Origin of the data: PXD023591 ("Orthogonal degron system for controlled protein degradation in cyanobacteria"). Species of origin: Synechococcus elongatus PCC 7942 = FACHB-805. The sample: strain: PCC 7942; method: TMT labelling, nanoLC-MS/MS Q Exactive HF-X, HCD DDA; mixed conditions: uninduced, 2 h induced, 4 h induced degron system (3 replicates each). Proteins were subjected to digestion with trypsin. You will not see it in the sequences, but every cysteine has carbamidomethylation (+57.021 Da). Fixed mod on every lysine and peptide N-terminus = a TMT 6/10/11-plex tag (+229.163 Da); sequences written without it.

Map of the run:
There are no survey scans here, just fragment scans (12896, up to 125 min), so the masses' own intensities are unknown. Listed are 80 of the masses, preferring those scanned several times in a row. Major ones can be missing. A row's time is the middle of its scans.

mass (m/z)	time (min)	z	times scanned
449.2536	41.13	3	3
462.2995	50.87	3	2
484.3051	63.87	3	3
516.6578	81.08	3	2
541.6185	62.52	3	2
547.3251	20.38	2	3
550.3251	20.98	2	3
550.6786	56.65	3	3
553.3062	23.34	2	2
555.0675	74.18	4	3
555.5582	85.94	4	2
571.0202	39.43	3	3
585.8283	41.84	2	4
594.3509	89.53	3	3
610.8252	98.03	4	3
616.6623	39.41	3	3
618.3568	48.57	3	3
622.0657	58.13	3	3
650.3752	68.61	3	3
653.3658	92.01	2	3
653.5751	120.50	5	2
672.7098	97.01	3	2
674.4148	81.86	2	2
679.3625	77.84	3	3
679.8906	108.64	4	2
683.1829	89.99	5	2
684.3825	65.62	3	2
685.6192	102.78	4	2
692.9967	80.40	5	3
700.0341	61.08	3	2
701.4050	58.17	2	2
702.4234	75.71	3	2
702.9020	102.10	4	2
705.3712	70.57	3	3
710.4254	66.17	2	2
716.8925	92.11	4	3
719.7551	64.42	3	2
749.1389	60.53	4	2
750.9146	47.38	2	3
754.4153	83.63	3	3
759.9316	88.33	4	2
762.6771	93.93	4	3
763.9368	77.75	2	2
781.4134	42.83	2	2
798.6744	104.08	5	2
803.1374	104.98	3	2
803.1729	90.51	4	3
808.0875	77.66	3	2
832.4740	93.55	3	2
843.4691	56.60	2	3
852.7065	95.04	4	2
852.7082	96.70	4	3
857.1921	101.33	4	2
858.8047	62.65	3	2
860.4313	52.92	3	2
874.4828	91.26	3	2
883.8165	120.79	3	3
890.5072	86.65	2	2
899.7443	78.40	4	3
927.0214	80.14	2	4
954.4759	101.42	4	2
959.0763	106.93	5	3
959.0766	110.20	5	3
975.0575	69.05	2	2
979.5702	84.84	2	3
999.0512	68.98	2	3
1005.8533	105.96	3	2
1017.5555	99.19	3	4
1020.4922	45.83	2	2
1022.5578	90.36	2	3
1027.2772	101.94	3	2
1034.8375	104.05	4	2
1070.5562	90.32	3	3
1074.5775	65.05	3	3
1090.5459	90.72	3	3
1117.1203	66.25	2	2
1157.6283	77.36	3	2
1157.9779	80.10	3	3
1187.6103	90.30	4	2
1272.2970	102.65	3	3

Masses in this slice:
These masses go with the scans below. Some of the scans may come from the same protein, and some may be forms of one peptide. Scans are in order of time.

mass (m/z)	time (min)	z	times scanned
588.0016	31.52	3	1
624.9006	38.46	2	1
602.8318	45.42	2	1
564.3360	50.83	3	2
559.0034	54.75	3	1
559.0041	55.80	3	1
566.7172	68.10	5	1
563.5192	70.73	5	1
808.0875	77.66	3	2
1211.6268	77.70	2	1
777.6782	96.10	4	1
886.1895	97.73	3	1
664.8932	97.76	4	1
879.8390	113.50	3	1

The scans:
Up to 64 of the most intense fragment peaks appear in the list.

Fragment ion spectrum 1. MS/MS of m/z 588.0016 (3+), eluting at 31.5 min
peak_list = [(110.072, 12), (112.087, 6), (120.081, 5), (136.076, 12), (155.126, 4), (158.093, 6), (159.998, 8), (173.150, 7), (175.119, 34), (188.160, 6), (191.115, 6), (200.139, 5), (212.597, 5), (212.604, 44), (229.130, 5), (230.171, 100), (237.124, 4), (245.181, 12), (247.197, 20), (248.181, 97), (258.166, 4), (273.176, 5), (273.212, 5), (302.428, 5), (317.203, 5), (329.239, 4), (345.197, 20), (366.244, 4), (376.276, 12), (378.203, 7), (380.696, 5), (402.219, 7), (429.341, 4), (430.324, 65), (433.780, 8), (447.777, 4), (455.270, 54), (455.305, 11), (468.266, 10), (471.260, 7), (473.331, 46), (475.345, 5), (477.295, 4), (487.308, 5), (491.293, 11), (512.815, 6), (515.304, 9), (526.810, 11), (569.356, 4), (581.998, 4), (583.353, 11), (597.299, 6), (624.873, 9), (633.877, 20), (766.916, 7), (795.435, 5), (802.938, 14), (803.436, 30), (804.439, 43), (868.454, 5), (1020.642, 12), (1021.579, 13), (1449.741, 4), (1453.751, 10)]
ID: SKGYSALTYSAR
How sure: high, 99%
Lower-ranked matches: none close
Marked peaks: 112.087 (imm R-NH3), 136.076 (imm Y), 158.093 (y1-NH3), 175.119 (y1), 229.130 (y2-NH3), 230.171 (intact tag), 317.203 (b1), 366.244 (b3++), 447.777 (b4++), 491.293 (b5++), 526.810 (b6++), 581.998 (prec-H2O+++), 583.353 (b7++), 597.299 (y5), 624.873 (b8-H2O++), 633.877 (b8++), 868.454 (y8)

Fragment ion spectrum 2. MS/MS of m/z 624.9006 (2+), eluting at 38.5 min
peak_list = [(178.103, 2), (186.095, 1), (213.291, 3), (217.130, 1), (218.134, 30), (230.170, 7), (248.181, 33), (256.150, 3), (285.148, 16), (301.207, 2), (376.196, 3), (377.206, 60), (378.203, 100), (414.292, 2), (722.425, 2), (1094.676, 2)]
ID: ALITTGSK
How sure: fairly high, 90%
Lower-ranked matches: none close
Marked peaks: 230.170 (intact tag), 301.207 (b1), 414.292 (b2), 722.425 (y5)

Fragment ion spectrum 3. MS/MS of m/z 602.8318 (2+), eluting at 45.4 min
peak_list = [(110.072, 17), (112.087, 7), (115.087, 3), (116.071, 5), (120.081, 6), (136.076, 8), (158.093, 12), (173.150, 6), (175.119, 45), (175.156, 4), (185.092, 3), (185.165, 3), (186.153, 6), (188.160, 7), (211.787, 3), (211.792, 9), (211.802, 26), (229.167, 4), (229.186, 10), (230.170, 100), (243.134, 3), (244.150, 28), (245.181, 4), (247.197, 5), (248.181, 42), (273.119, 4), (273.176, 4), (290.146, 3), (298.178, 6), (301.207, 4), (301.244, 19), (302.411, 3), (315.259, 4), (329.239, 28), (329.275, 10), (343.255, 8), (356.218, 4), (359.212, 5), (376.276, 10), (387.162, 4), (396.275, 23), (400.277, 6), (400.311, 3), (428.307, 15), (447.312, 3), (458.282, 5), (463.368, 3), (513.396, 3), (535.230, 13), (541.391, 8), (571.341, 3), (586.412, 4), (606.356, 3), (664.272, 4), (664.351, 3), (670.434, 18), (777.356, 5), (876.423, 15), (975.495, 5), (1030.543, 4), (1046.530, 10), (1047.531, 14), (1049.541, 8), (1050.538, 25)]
ID: VVIEMGGDR
How sure: high, 99%
Lower-ranked matches: none close
Marked peaks: 112.087 (imm R-NH3), 158.093 (y1-NH3), 175.119 (y1), 230.170 (intact tag), 273.119 (y2-NH3), 290.146 (y2), 301.244 (a1), 329.239 (b1), 387.162 (y4-NH3), 400.311 (a2), 428.307 (b2), 513.396 (a3), 535.230 (y5), 541.391 (b3), 664.272 (y6), 670.434 (b4), 777.356 (y7), 876.423 (y8), 1030.543 (b8)

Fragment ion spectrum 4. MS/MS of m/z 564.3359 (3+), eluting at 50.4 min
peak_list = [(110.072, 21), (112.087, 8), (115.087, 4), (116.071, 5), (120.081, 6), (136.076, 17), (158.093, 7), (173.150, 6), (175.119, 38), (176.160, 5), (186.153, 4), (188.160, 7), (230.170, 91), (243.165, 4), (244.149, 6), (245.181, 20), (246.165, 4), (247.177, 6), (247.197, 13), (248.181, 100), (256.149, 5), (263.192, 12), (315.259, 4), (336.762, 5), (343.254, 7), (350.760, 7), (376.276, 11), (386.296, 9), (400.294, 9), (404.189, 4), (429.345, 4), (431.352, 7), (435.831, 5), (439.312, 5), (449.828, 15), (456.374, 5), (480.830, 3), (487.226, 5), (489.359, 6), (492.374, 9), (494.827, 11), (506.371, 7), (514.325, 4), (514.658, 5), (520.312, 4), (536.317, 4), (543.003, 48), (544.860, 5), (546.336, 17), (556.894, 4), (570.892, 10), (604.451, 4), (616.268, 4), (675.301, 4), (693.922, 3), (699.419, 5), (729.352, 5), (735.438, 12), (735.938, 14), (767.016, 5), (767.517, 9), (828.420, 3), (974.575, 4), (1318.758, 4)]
ID: LKVVIEM[Oxidation]GGDR
How sure: high, 99%
Lower-ranked matches: none close
Marked peaks: 112.087 (imm R-NH3), 158.093 (y1-NH3), 175.119 (y1), 230.170 (intact tag), 315.259 (a1), 343.254 (b1), 350.760 (b2++), 400.294 (b3++), 404.189 (y4), 449.828 (b4++), 487.226 (y5-CH4SO), 506.371 (b5++), 543.003 (prec-CH4SO+++), 570.892 (b6++), 616.268 (y6-CH4SO), 729.352 (y7-CH4SO), 828.420 (y8-CH4SO)

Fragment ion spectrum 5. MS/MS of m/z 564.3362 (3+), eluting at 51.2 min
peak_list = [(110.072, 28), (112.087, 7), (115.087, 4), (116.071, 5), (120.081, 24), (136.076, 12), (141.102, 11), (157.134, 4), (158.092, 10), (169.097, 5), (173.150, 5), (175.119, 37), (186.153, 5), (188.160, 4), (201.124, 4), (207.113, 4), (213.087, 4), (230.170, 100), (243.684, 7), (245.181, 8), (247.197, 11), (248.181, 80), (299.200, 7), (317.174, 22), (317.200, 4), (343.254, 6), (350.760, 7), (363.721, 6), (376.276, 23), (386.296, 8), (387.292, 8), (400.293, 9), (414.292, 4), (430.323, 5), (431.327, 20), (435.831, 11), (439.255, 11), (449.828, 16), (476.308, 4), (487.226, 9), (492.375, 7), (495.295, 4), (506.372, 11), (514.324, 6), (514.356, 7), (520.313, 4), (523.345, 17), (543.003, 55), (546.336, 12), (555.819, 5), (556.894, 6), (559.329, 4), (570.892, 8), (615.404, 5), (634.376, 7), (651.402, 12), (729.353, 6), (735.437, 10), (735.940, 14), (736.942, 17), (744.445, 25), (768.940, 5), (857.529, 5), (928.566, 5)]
The same precursor as scan 4. Shared peaks include that scan's b1, b2++, b3++, b4++, b5++, b6++ and y1.
ID: LKVVIEM[Oxidation]GGDR
How sure: fairly high, 90%
Lower-ranked matches: none close
Marked peaks: 112.087 (imm R-NH3), 158.092 (y1-NH3), 175.119 (y1), 230.170 (intact tag), 343.254 (b1), 350.760 (b2++), 400.293 (b3++), 449.828 (b4++), 487.226 (y5-CH4SO), 506.372 (b5++), 543.003 (prec-CH4SO+++), 570.892 (b6++), 729.353 (y7-CH4SO)

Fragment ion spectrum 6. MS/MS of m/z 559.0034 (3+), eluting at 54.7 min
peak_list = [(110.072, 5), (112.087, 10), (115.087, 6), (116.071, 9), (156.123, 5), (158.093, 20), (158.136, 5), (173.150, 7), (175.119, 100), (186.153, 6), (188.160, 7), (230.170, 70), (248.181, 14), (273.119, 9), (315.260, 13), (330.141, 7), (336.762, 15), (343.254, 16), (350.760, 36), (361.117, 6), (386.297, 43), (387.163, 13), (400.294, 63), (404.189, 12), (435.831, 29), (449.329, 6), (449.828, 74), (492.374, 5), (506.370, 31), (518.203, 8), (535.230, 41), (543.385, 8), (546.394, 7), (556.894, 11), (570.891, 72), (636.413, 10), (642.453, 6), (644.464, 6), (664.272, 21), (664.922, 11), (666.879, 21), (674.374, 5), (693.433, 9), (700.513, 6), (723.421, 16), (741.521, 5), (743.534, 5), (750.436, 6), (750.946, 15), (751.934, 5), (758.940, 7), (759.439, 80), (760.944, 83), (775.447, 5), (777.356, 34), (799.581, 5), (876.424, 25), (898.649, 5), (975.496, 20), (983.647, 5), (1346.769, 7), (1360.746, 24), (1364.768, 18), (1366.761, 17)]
Relative to scan 4, the neutral mass is about 16.00 Da lighter. Recurring here: that scan's b1, b2++, b3++, b4++, b5++, b6++, y1 and y4.
ID: LKVVIEMGGDR
How sure: high, 99%
Lower-ranked matches: none close
Marked peaks: 112.087 (imm R-NH3), 158.093 (y1-NH3), 175.119 (y1), 230.170 (intact tag), 273.119 (y2-NH3), 315.260 (a1), 330.141 (y3-NH3), 343.254 (b1), 350.760 (b2++), 361.117 (internal MGGD), 387.163 (y4-NH3), 400.294 (b3++), 404.189 (y4), 449.828 (b4++), 506.370 (b5++), 518.203 (y5-NH3), 535.230 (y5), 570.891 (b6++), 636.413 (b7++), 664.272 (y6), 664.922 (b8++), 666.879 (y10++), 693.433 (b9++), 700.513 (b2), 750.946 (b10++), 777.356 (y7), 799.581 (b3), 876.424 (y8), 898.649 (b4), 975.496 (y9)

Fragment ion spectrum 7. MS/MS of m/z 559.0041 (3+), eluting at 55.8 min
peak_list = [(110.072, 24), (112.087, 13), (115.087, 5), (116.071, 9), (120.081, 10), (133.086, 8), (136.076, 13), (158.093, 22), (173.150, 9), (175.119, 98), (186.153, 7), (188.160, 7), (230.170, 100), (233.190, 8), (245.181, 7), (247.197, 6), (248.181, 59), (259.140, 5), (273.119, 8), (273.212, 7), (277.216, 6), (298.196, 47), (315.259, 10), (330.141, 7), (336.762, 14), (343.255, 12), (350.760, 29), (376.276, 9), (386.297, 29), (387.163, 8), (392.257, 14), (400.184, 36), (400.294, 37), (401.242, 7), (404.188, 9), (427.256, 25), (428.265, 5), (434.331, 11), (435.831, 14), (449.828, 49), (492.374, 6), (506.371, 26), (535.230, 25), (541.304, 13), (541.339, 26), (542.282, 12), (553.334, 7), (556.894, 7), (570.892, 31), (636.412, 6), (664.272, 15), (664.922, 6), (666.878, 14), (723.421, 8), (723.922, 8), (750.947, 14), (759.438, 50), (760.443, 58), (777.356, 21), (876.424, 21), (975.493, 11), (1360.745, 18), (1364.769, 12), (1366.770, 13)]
Same precursor as scan 6. Shared peaks include scan 6's y1, y4, y5, y6, y7, y8, y9 and y10++.
ID: LKVVIEMGGDR
How sure: high, 99%
Lower-ranked matches: none close
Marked peaks: 112.087 (imm R-NH3), 158.093 (y1-NH3), 175.119 (y1), 230.170 (intact tag), 273.119 (y2-NH3), 315.259 (a1), 330.141 (y3-NH3), 343.255 (b1), 350.760 (b2++), 387.163 (y4-NH3), 400.294 (b3++), 404.188 (y4), 449.828 (b4++), 506.371 (b5++), 535.230 (y5), 553.334 (prec-NH3+++), 570.892 (b6++), 636.412 (b7++), 664.272 (y6), 664.922 (b8++), 666.878 (y10++), 750.947 (b10++), 777.356 (y7), 876.424 (y8), 975.493 (y9)

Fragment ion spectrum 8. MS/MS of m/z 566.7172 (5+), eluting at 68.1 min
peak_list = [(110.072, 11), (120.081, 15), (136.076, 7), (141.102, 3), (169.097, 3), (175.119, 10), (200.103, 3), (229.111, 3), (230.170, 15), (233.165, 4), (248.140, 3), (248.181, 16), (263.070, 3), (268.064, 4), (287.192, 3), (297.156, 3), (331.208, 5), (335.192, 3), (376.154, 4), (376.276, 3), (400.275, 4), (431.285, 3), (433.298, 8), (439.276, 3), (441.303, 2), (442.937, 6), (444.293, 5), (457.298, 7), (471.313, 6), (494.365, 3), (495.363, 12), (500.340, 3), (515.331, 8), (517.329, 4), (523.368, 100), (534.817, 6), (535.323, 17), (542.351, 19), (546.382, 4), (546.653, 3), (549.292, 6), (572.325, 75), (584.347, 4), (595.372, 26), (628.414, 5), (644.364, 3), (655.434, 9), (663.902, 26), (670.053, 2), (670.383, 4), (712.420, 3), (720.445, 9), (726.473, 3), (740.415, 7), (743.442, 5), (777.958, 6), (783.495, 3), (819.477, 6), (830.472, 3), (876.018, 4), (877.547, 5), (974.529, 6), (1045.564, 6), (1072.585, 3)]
ID: GLGDPAQFLM[Oxidation]DIHGVRPPHLGK
How sure: high, 99%
Lower-ranked matches: none close
Marked peaks: 110.072 (imm H), 120.081 (imm F), 141.102 (internal PA-CO), 169.097 (internal PA), 200.103 (internal AQ), 230.170 (intact tag), 263.070 (internal M[Oxidation]D), 287.192 (b1), 297.156 (internal PAQ), 376.154 (internal LM[Oxidation]D), 376.276 (y1), 400.275 (b2), 433.298 (y2), 439.276 (y6++), 442.937 (y10+++), 457.298 (b3), 517.329 (y7++), 546.382 (y3), 572.325 (b4), 595.372 (y9++), 663.902 (y10++), 712.420 (a6), 720.445 (y11++), 740.415 (b6), 777.958 (y12++), 877.547 (y6), 1072.585 (y17-NH3++)
Further peaks fit a co-eluting peptide: LQAIAGSSDLAIGVR, 3+, precursor 567.34. Ions: 175.119 (y1), 331.208 (y3), 444.293 (y4), 471.313 (b2), 515.331 (y5), 542.351 (b3), 628.414 (y6), 655.434 (b4), 726.473 (b5), 743.442 (y7), 783.495 (b6), 830.472 (y8), 974.529 (y10), 1045.564 (y11)

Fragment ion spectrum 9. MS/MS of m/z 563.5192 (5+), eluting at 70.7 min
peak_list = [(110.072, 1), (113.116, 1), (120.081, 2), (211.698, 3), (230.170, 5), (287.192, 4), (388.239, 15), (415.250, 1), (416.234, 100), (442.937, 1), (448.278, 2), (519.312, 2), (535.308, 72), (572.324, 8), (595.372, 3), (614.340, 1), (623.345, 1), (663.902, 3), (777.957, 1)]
Compared with scan 8, the neutral mass is about 15.99 Da lighter. Shared peaks include that scan's b1, b4, y9++, y10++, y10+++ and y12++.
ID: GLGDPAQFLMDIHGVRPPHLGK
How sure: low, 60%
Lower-ranked matches: other [low, 40%]
Marked peaks: 110.072 (imm H), 120.081 (imm F), 230.170 (intact tag), 287.192 (b1), 442.937 (y10+++), 572.324 (b4), 595.372 (y9++), 663.902 (y10++), 777.957 (y12++)

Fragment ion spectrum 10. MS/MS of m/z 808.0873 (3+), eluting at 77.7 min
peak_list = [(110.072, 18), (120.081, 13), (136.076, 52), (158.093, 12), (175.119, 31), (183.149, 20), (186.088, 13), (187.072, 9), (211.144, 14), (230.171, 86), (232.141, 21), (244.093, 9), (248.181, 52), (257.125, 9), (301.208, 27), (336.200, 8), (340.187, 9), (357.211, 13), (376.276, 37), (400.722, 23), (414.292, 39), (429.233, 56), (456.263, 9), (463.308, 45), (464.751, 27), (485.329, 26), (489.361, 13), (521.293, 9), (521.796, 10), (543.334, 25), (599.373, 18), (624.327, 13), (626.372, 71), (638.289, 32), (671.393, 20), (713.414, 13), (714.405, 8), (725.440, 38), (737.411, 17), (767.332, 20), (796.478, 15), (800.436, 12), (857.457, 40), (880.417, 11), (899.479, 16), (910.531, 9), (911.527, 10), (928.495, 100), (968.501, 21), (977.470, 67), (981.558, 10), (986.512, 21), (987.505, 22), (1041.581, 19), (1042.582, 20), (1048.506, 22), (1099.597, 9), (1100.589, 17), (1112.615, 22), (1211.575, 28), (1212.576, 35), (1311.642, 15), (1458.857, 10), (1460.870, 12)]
ID: ALEQEGALAVYAPLEGGYEGR
How sure: high, 99%
Lower-ranked matches: none close
Marked peaks: 136.076 (imm Y), 158.093 (y1-NH3), 175.119 (y1), 230.171 (intact tag), 232.141 (y2), 244.093 (internal EGG), 301.208 (b1), 340.187 (internal PLE), 414.292 (b2), 543.334 (b3), 638.289 (y6), 671.393 (b4), 767.332 (y7), 800.436 (b5), 857.457 (b6), 880.417 (y8), 928.495 (b7), 977.470 (y9), 1041.581 (b8), 1042.582 (b8 M+1), 1048.506 (y10), 1112.615 (b9), 1211.575 (y11), 1212.576 (y11 M+1)

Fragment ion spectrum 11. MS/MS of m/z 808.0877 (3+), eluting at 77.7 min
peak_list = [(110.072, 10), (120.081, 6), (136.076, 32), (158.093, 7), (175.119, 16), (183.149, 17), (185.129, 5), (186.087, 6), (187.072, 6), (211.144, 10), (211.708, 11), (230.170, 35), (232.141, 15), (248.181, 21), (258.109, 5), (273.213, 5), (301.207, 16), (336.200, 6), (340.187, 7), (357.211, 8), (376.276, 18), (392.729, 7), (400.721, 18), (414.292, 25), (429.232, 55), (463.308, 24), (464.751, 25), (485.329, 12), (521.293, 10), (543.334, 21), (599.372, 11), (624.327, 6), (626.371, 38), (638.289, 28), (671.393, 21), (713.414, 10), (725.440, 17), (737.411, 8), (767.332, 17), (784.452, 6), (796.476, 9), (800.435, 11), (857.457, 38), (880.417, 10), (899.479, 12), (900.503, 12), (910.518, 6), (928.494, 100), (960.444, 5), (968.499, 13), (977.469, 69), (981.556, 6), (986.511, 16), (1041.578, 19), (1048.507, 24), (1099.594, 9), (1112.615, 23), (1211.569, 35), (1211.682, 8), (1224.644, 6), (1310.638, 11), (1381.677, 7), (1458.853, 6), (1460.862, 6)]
Same precursor as scan 10 and at about the same time. Recurring here: that scan's y1, y2, y6, y7, y8, y9, y10 and y11.
ID: ALEQEGALAVYAPLEGGYEGR
How sure: high, 99%
Lower-ranked matches: none close
Marked peaks: 136.076 (imm Y), 158.093 (y1-NH3), 175.119 (y1), 183.149 (internal PL-CO), 185.129 (internal AL), 187.072 (internal EG), 211.144 (internal PL), 230.170 (intact tag), 232.141 (y2), 258.109 (internal EQ), 273.213 (a1), 301.207 (b1), 340.187 (internal PLE), 414.292 (b2), 543.334 (b3), 638.289 (y6), 671.393 (b4), 767.332 (y7), 800.435 (b5), 857.457 (b6), 880.417 (y8), 900.503 (a7), 928.494 (b7), 960.444 (y9-NH3), 977.469 (y9), 1041.578 (b8), 1048.507 (y10), 1112.615 (b9), 1211.569 (y11), 1211.682 (b10), 1310.638 (y12), 1381.677 (y13)

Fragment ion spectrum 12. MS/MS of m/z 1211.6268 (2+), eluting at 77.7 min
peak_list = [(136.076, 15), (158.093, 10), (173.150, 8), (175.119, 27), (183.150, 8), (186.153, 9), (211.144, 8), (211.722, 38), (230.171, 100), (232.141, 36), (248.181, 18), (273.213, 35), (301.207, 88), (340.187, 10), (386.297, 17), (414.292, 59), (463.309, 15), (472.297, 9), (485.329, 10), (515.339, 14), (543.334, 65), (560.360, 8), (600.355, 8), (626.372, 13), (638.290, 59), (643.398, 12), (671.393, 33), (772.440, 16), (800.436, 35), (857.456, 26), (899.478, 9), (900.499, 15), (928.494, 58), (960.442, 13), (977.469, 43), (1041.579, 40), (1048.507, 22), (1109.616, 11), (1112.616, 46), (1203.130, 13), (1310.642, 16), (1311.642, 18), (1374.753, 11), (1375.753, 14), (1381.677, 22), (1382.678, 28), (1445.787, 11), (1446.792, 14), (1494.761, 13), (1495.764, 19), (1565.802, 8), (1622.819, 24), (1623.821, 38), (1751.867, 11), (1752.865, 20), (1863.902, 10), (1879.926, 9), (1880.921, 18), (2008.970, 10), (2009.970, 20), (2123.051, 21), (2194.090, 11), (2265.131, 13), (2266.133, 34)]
The same neutral mass as scan 10, at another charge and at about the same time. Shared peaks include that scan's b7, b8, b9, y1, y2, y6, y9 and y10.
ID: ALEQEGALAVYAPLEGGYEGR
How sure: high, 99%
Lower-ranked matches: none close
Marked peaks: 136.076 (imm Y), 158.093 (y1-NH3), 175.119 (y1), 183.150 (internal PL-CO), 211.144 (internal PL), 230.171 (intact tag), 232.141 (y2), 273.213 (a1), 301.207 (b1), 340.187 (internal PLE), 386.297 (a2), 414.292 (b2), 515.339 (a3), 543.334 (b3), 638.290 (y6), 643.398 (a4), 671.393 (b4), 772.440 (a5), 800.436 (b5), 857.456 (b6), 900.499 (a7), 928.494 (b7), 960.442 (y9-NH3), 977.469 (y9), 1041.579 (b8), 1048.507 (y10), 1112.616 (b9), 1310.642 (y12), 1311.642 (y12 M+1), 1374.753 (b11), 1375.753 (b11 M+1), 1381.677 (y13), 1382.678 (y13 M+1), 1445.787 (b12), 1446.792 (b12 M+1), 1494.761 (y14), 1495.764 (y14 M+1), 1565.802 (y15), 1622.819 (y16), 1623.821 (y16 M+1), 1751.867 (y17), 1752.865 (y17 M+1), 1879.926 (y18), 1880.921 (y18 M+1), 2008.970 (y19), 2009.970 (y19 M+1)

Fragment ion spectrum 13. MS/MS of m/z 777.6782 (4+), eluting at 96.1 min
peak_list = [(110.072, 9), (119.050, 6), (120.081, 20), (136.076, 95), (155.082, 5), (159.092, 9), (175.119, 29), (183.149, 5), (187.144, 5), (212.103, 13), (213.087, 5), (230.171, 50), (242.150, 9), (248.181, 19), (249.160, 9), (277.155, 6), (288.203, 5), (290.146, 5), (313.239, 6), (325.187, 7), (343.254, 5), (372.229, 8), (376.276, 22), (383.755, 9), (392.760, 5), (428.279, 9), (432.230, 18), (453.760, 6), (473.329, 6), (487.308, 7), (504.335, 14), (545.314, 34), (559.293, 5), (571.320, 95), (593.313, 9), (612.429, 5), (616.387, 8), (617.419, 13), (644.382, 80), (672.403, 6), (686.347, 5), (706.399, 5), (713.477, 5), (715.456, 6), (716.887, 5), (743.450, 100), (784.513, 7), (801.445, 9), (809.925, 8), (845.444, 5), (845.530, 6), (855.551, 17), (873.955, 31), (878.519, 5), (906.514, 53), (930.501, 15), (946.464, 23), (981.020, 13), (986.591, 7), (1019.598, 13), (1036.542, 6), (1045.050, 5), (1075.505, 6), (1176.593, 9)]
ID: SDLVVYLQTLGAWKEPYDGPIER
How sure: high, 99%
Lower-ranked matches: none close
Marked peaks: 136.076 (imm Y), 155.082 (internal GP), 159.092 (imm W), 175.119 (y1), 230.171 (intact tag), 242.150 (internal LQ), 277.155 (y5-H2O++), 432.230 (b2), 487.308 (internal KE), 545.314 (b3), 571.320 (y5), 616.387 (a4), 644.382 (b4), 672.403 (internal GAWK), 686.347 (y6), 715.456 (a5), 716.887 (y10++), 743.450 (b5), 809.925 (y11++), 845.444 (y12++), 873.955 (y13++), 878.519 (a6), 906.514 (b6), 930.501 (y14++), 946.464 (y8), 981.020 (y15++), 1019.598 (b7), 1036.542 (y16-NH3++), 1045.050 (y16++), 1075.505 (y9)

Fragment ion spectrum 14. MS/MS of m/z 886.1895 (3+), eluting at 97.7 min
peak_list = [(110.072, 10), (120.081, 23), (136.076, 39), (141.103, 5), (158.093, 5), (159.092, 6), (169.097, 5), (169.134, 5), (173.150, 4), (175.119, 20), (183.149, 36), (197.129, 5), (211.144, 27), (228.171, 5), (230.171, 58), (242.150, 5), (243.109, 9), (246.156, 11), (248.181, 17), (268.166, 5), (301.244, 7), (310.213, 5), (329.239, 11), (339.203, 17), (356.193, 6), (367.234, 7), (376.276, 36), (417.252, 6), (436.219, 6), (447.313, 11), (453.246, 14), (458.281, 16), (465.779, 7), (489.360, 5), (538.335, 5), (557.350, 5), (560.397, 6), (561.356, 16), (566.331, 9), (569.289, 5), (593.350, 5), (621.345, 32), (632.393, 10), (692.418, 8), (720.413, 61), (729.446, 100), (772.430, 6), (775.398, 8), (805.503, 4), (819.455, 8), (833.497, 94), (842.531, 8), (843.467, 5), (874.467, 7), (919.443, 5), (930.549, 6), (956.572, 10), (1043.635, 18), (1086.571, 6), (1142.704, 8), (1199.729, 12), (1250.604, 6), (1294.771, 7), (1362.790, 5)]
ID: VEYVLPLVGYPLQNLPANAK
How sure: high, 99%
Lower-ranked matches: none close
Marked peaks: 136.076 (imm Y), 141.103 (internal PA-CO), 169.097 (internal PA), 183.149 (internal LP-CO), 211.144 (internal LP), 230.171 (intact tag), 242.150 (internal LQ), 243.109 (internal QN), 301.244 (a1), 310.213 (internal VLP), 329.239 (b1), 339.203 (internal PLQ), 356.193 (internal LQN), 367.234 (internal PLVG), 376.276 (y1), 447.313 (y2), 453.246 (internal PLQN), 458.281 (b2), 561.356 (y3), 566.331 (internal PLQNL), 593.350 (a3), 621.345 (b3), 632.393 (y4), 692.418 (a4), 720.413 (b4), 729.446 (y5), 805.503 (a5), 833.497 (b5), 842.531 (y6), 930.549 (b6), 956.572 (y7), 1043.635 (b7), 1142.704 (b8), 1199.729 (b9), 1294.771 (y10), 1362.790 (b10)

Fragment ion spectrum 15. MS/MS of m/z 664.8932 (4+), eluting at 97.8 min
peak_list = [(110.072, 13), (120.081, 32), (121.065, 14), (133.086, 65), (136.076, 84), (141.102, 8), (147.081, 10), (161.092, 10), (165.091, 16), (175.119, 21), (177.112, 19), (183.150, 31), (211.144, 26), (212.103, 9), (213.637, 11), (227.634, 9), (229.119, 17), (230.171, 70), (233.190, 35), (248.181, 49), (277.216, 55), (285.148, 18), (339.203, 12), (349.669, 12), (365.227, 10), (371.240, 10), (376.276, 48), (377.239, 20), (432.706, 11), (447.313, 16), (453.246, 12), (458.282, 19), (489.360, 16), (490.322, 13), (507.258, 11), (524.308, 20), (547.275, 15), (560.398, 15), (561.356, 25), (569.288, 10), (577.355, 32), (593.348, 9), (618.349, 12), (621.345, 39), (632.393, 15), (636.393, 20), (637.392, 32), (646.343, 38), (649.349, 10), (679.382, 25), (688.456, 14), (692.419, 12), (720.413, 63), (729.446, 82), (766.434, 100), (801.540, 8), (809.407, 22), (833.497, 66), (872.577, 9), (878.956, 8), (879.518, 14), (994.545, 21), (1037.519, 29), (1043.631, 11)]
The same neutral mass as scan 14, in a different charge state and at about the same time. The peaks in common include that scan's b4, b5, b7, y1, y2, y3, y4 and y5.
ID: VEYVLPLVGYPLQNLPANAK
How sure: high, 99%
Lower-ranked matches: none close
Marked peaks: 136.076 (imm Y), 230.171 (intact tag), 339.203 (internal PLQ), 365.227 (y5++), 376.276 (y1), 447.313 (y2), 453.246 (internal PLQN), 458.282 (b2), 561.356 (y3), 593.348 (a3), 621.345 (b3), 632.393 (y4), 692.419 (a4), 720.413 (b4), 729.446 (y5), 833.497 (b5), 1043.631 (b7)

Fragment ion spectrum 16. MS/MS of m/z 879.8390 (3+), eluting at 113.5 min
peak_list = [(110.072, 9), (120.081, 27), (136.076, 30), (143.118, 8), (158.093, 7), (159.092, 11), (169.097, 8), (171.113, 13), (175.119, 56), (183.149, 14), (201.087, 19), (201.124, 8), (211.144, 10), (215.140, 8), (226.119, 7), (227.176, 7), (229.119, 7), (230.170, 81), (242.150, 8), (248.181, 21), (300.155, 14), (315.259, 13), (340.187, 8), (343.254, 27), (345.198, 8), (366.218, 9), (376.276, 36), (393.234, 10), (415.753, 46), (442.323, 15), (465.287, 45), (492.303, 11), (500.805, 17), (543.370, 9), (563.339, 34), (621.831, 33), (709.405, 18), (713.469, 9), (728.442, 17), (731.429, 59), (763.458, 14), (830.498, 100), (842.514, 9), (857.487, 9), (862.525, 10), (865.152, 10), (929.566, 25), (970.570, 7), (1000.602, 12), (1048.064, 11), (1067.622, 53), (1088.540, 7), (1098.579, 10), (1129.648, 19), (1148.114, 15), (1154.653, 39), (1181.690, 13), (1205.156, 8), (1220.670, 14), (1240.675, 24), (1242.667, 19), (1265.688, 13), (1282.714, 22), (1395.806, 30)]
ID: YVAPAVVAEILQSPLEAQQLLR
How sure: high, 99%
Lower-ranked matches: none close
Marked peaks: 136.076 (imm Y), 143.118 (internal VA-CO), 158.093 (y1-NH3), 169.097 (internal AP), 171.113 (internal VA), 175.119 (y1), 183.149 (internal PL-CO), 201.087 (internal AE), 211.144 (internal PL), 227.176 (internal IL), 230.170 (intact tag), 242.150 (internal LQ), 300.155 (internal VAE), 340.187 (internal PLE), 393.234 (b1), 492.303 (b2), 563.339 (b3), 728.442 (y6), 731.429 (b5), 830.498 (b6), 857.487 (y7), 929.566 (b7), 970.570 (y8), 1000.602 (b8), 1067.622 (y9), 1129.648 (b9), 1154.653 (y10), 1265.688 (y11-NH3), 1282.714 (y11), 1395.806 (y12)

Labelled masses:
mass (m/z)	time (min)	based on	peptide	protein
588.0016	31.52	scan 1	SKGYSALTYSAR	ndhN
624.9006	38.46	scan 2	ALITTGSK	ndhN
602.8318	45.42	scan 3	VVIEMGGDR	ndhN
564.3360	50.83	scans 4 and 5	LKVVIEM[Oxidation]GGDR	ndhN
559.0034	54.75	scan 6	LKVVIEMGGDR	ndhN
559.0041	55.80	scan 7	LKVVIEMGGDR	ndhN
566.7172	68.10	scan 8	GLGDPAQFLM[Oxidation]DIHGVRPPHLGK	ndhN
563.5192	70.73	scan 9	GLGDPAQFLMDIHGVRPPHLGK (uncertain)	ndhN, if the peptide is right
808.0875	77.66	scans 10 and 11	ALEQEGALAVYAPLEGGYEGR	ndhN
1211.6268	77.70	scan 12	ALEQEGALAVYAPLEGGYEGR	ndhN
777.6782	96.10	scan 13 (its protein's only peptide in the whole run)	SDLVVYLQTLGAWKEPYDGPIER	Cytochrome c domain-containing protein (Q31RT6) (rests on one peptide)
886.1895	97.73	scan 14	VEYVLPLVGYPLQNLPANAK	ndhN
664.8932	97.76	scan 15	VEYVLPLVGYPLQNLPANAK	ndhN
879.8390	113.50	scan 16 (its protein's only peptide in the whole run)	YVAPAVVAEILQSPLEAQQLLR	Adenylate/guanylate cyclase (Q31QH4) (rests on one peptide)

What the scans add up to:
- Scans 1, 2, 3, 4, 5, 6, 7, 8, 10, 11, 12, 14 and 15: 7 peptides of NAD(P)H-quinone oxidoreductase subunit N (ndhN, Q31L05). These scans cover residues 2-9, 13-33, 40-73, 85-104 and 134-144 of its 158 residues. Scan 9 may belong here too.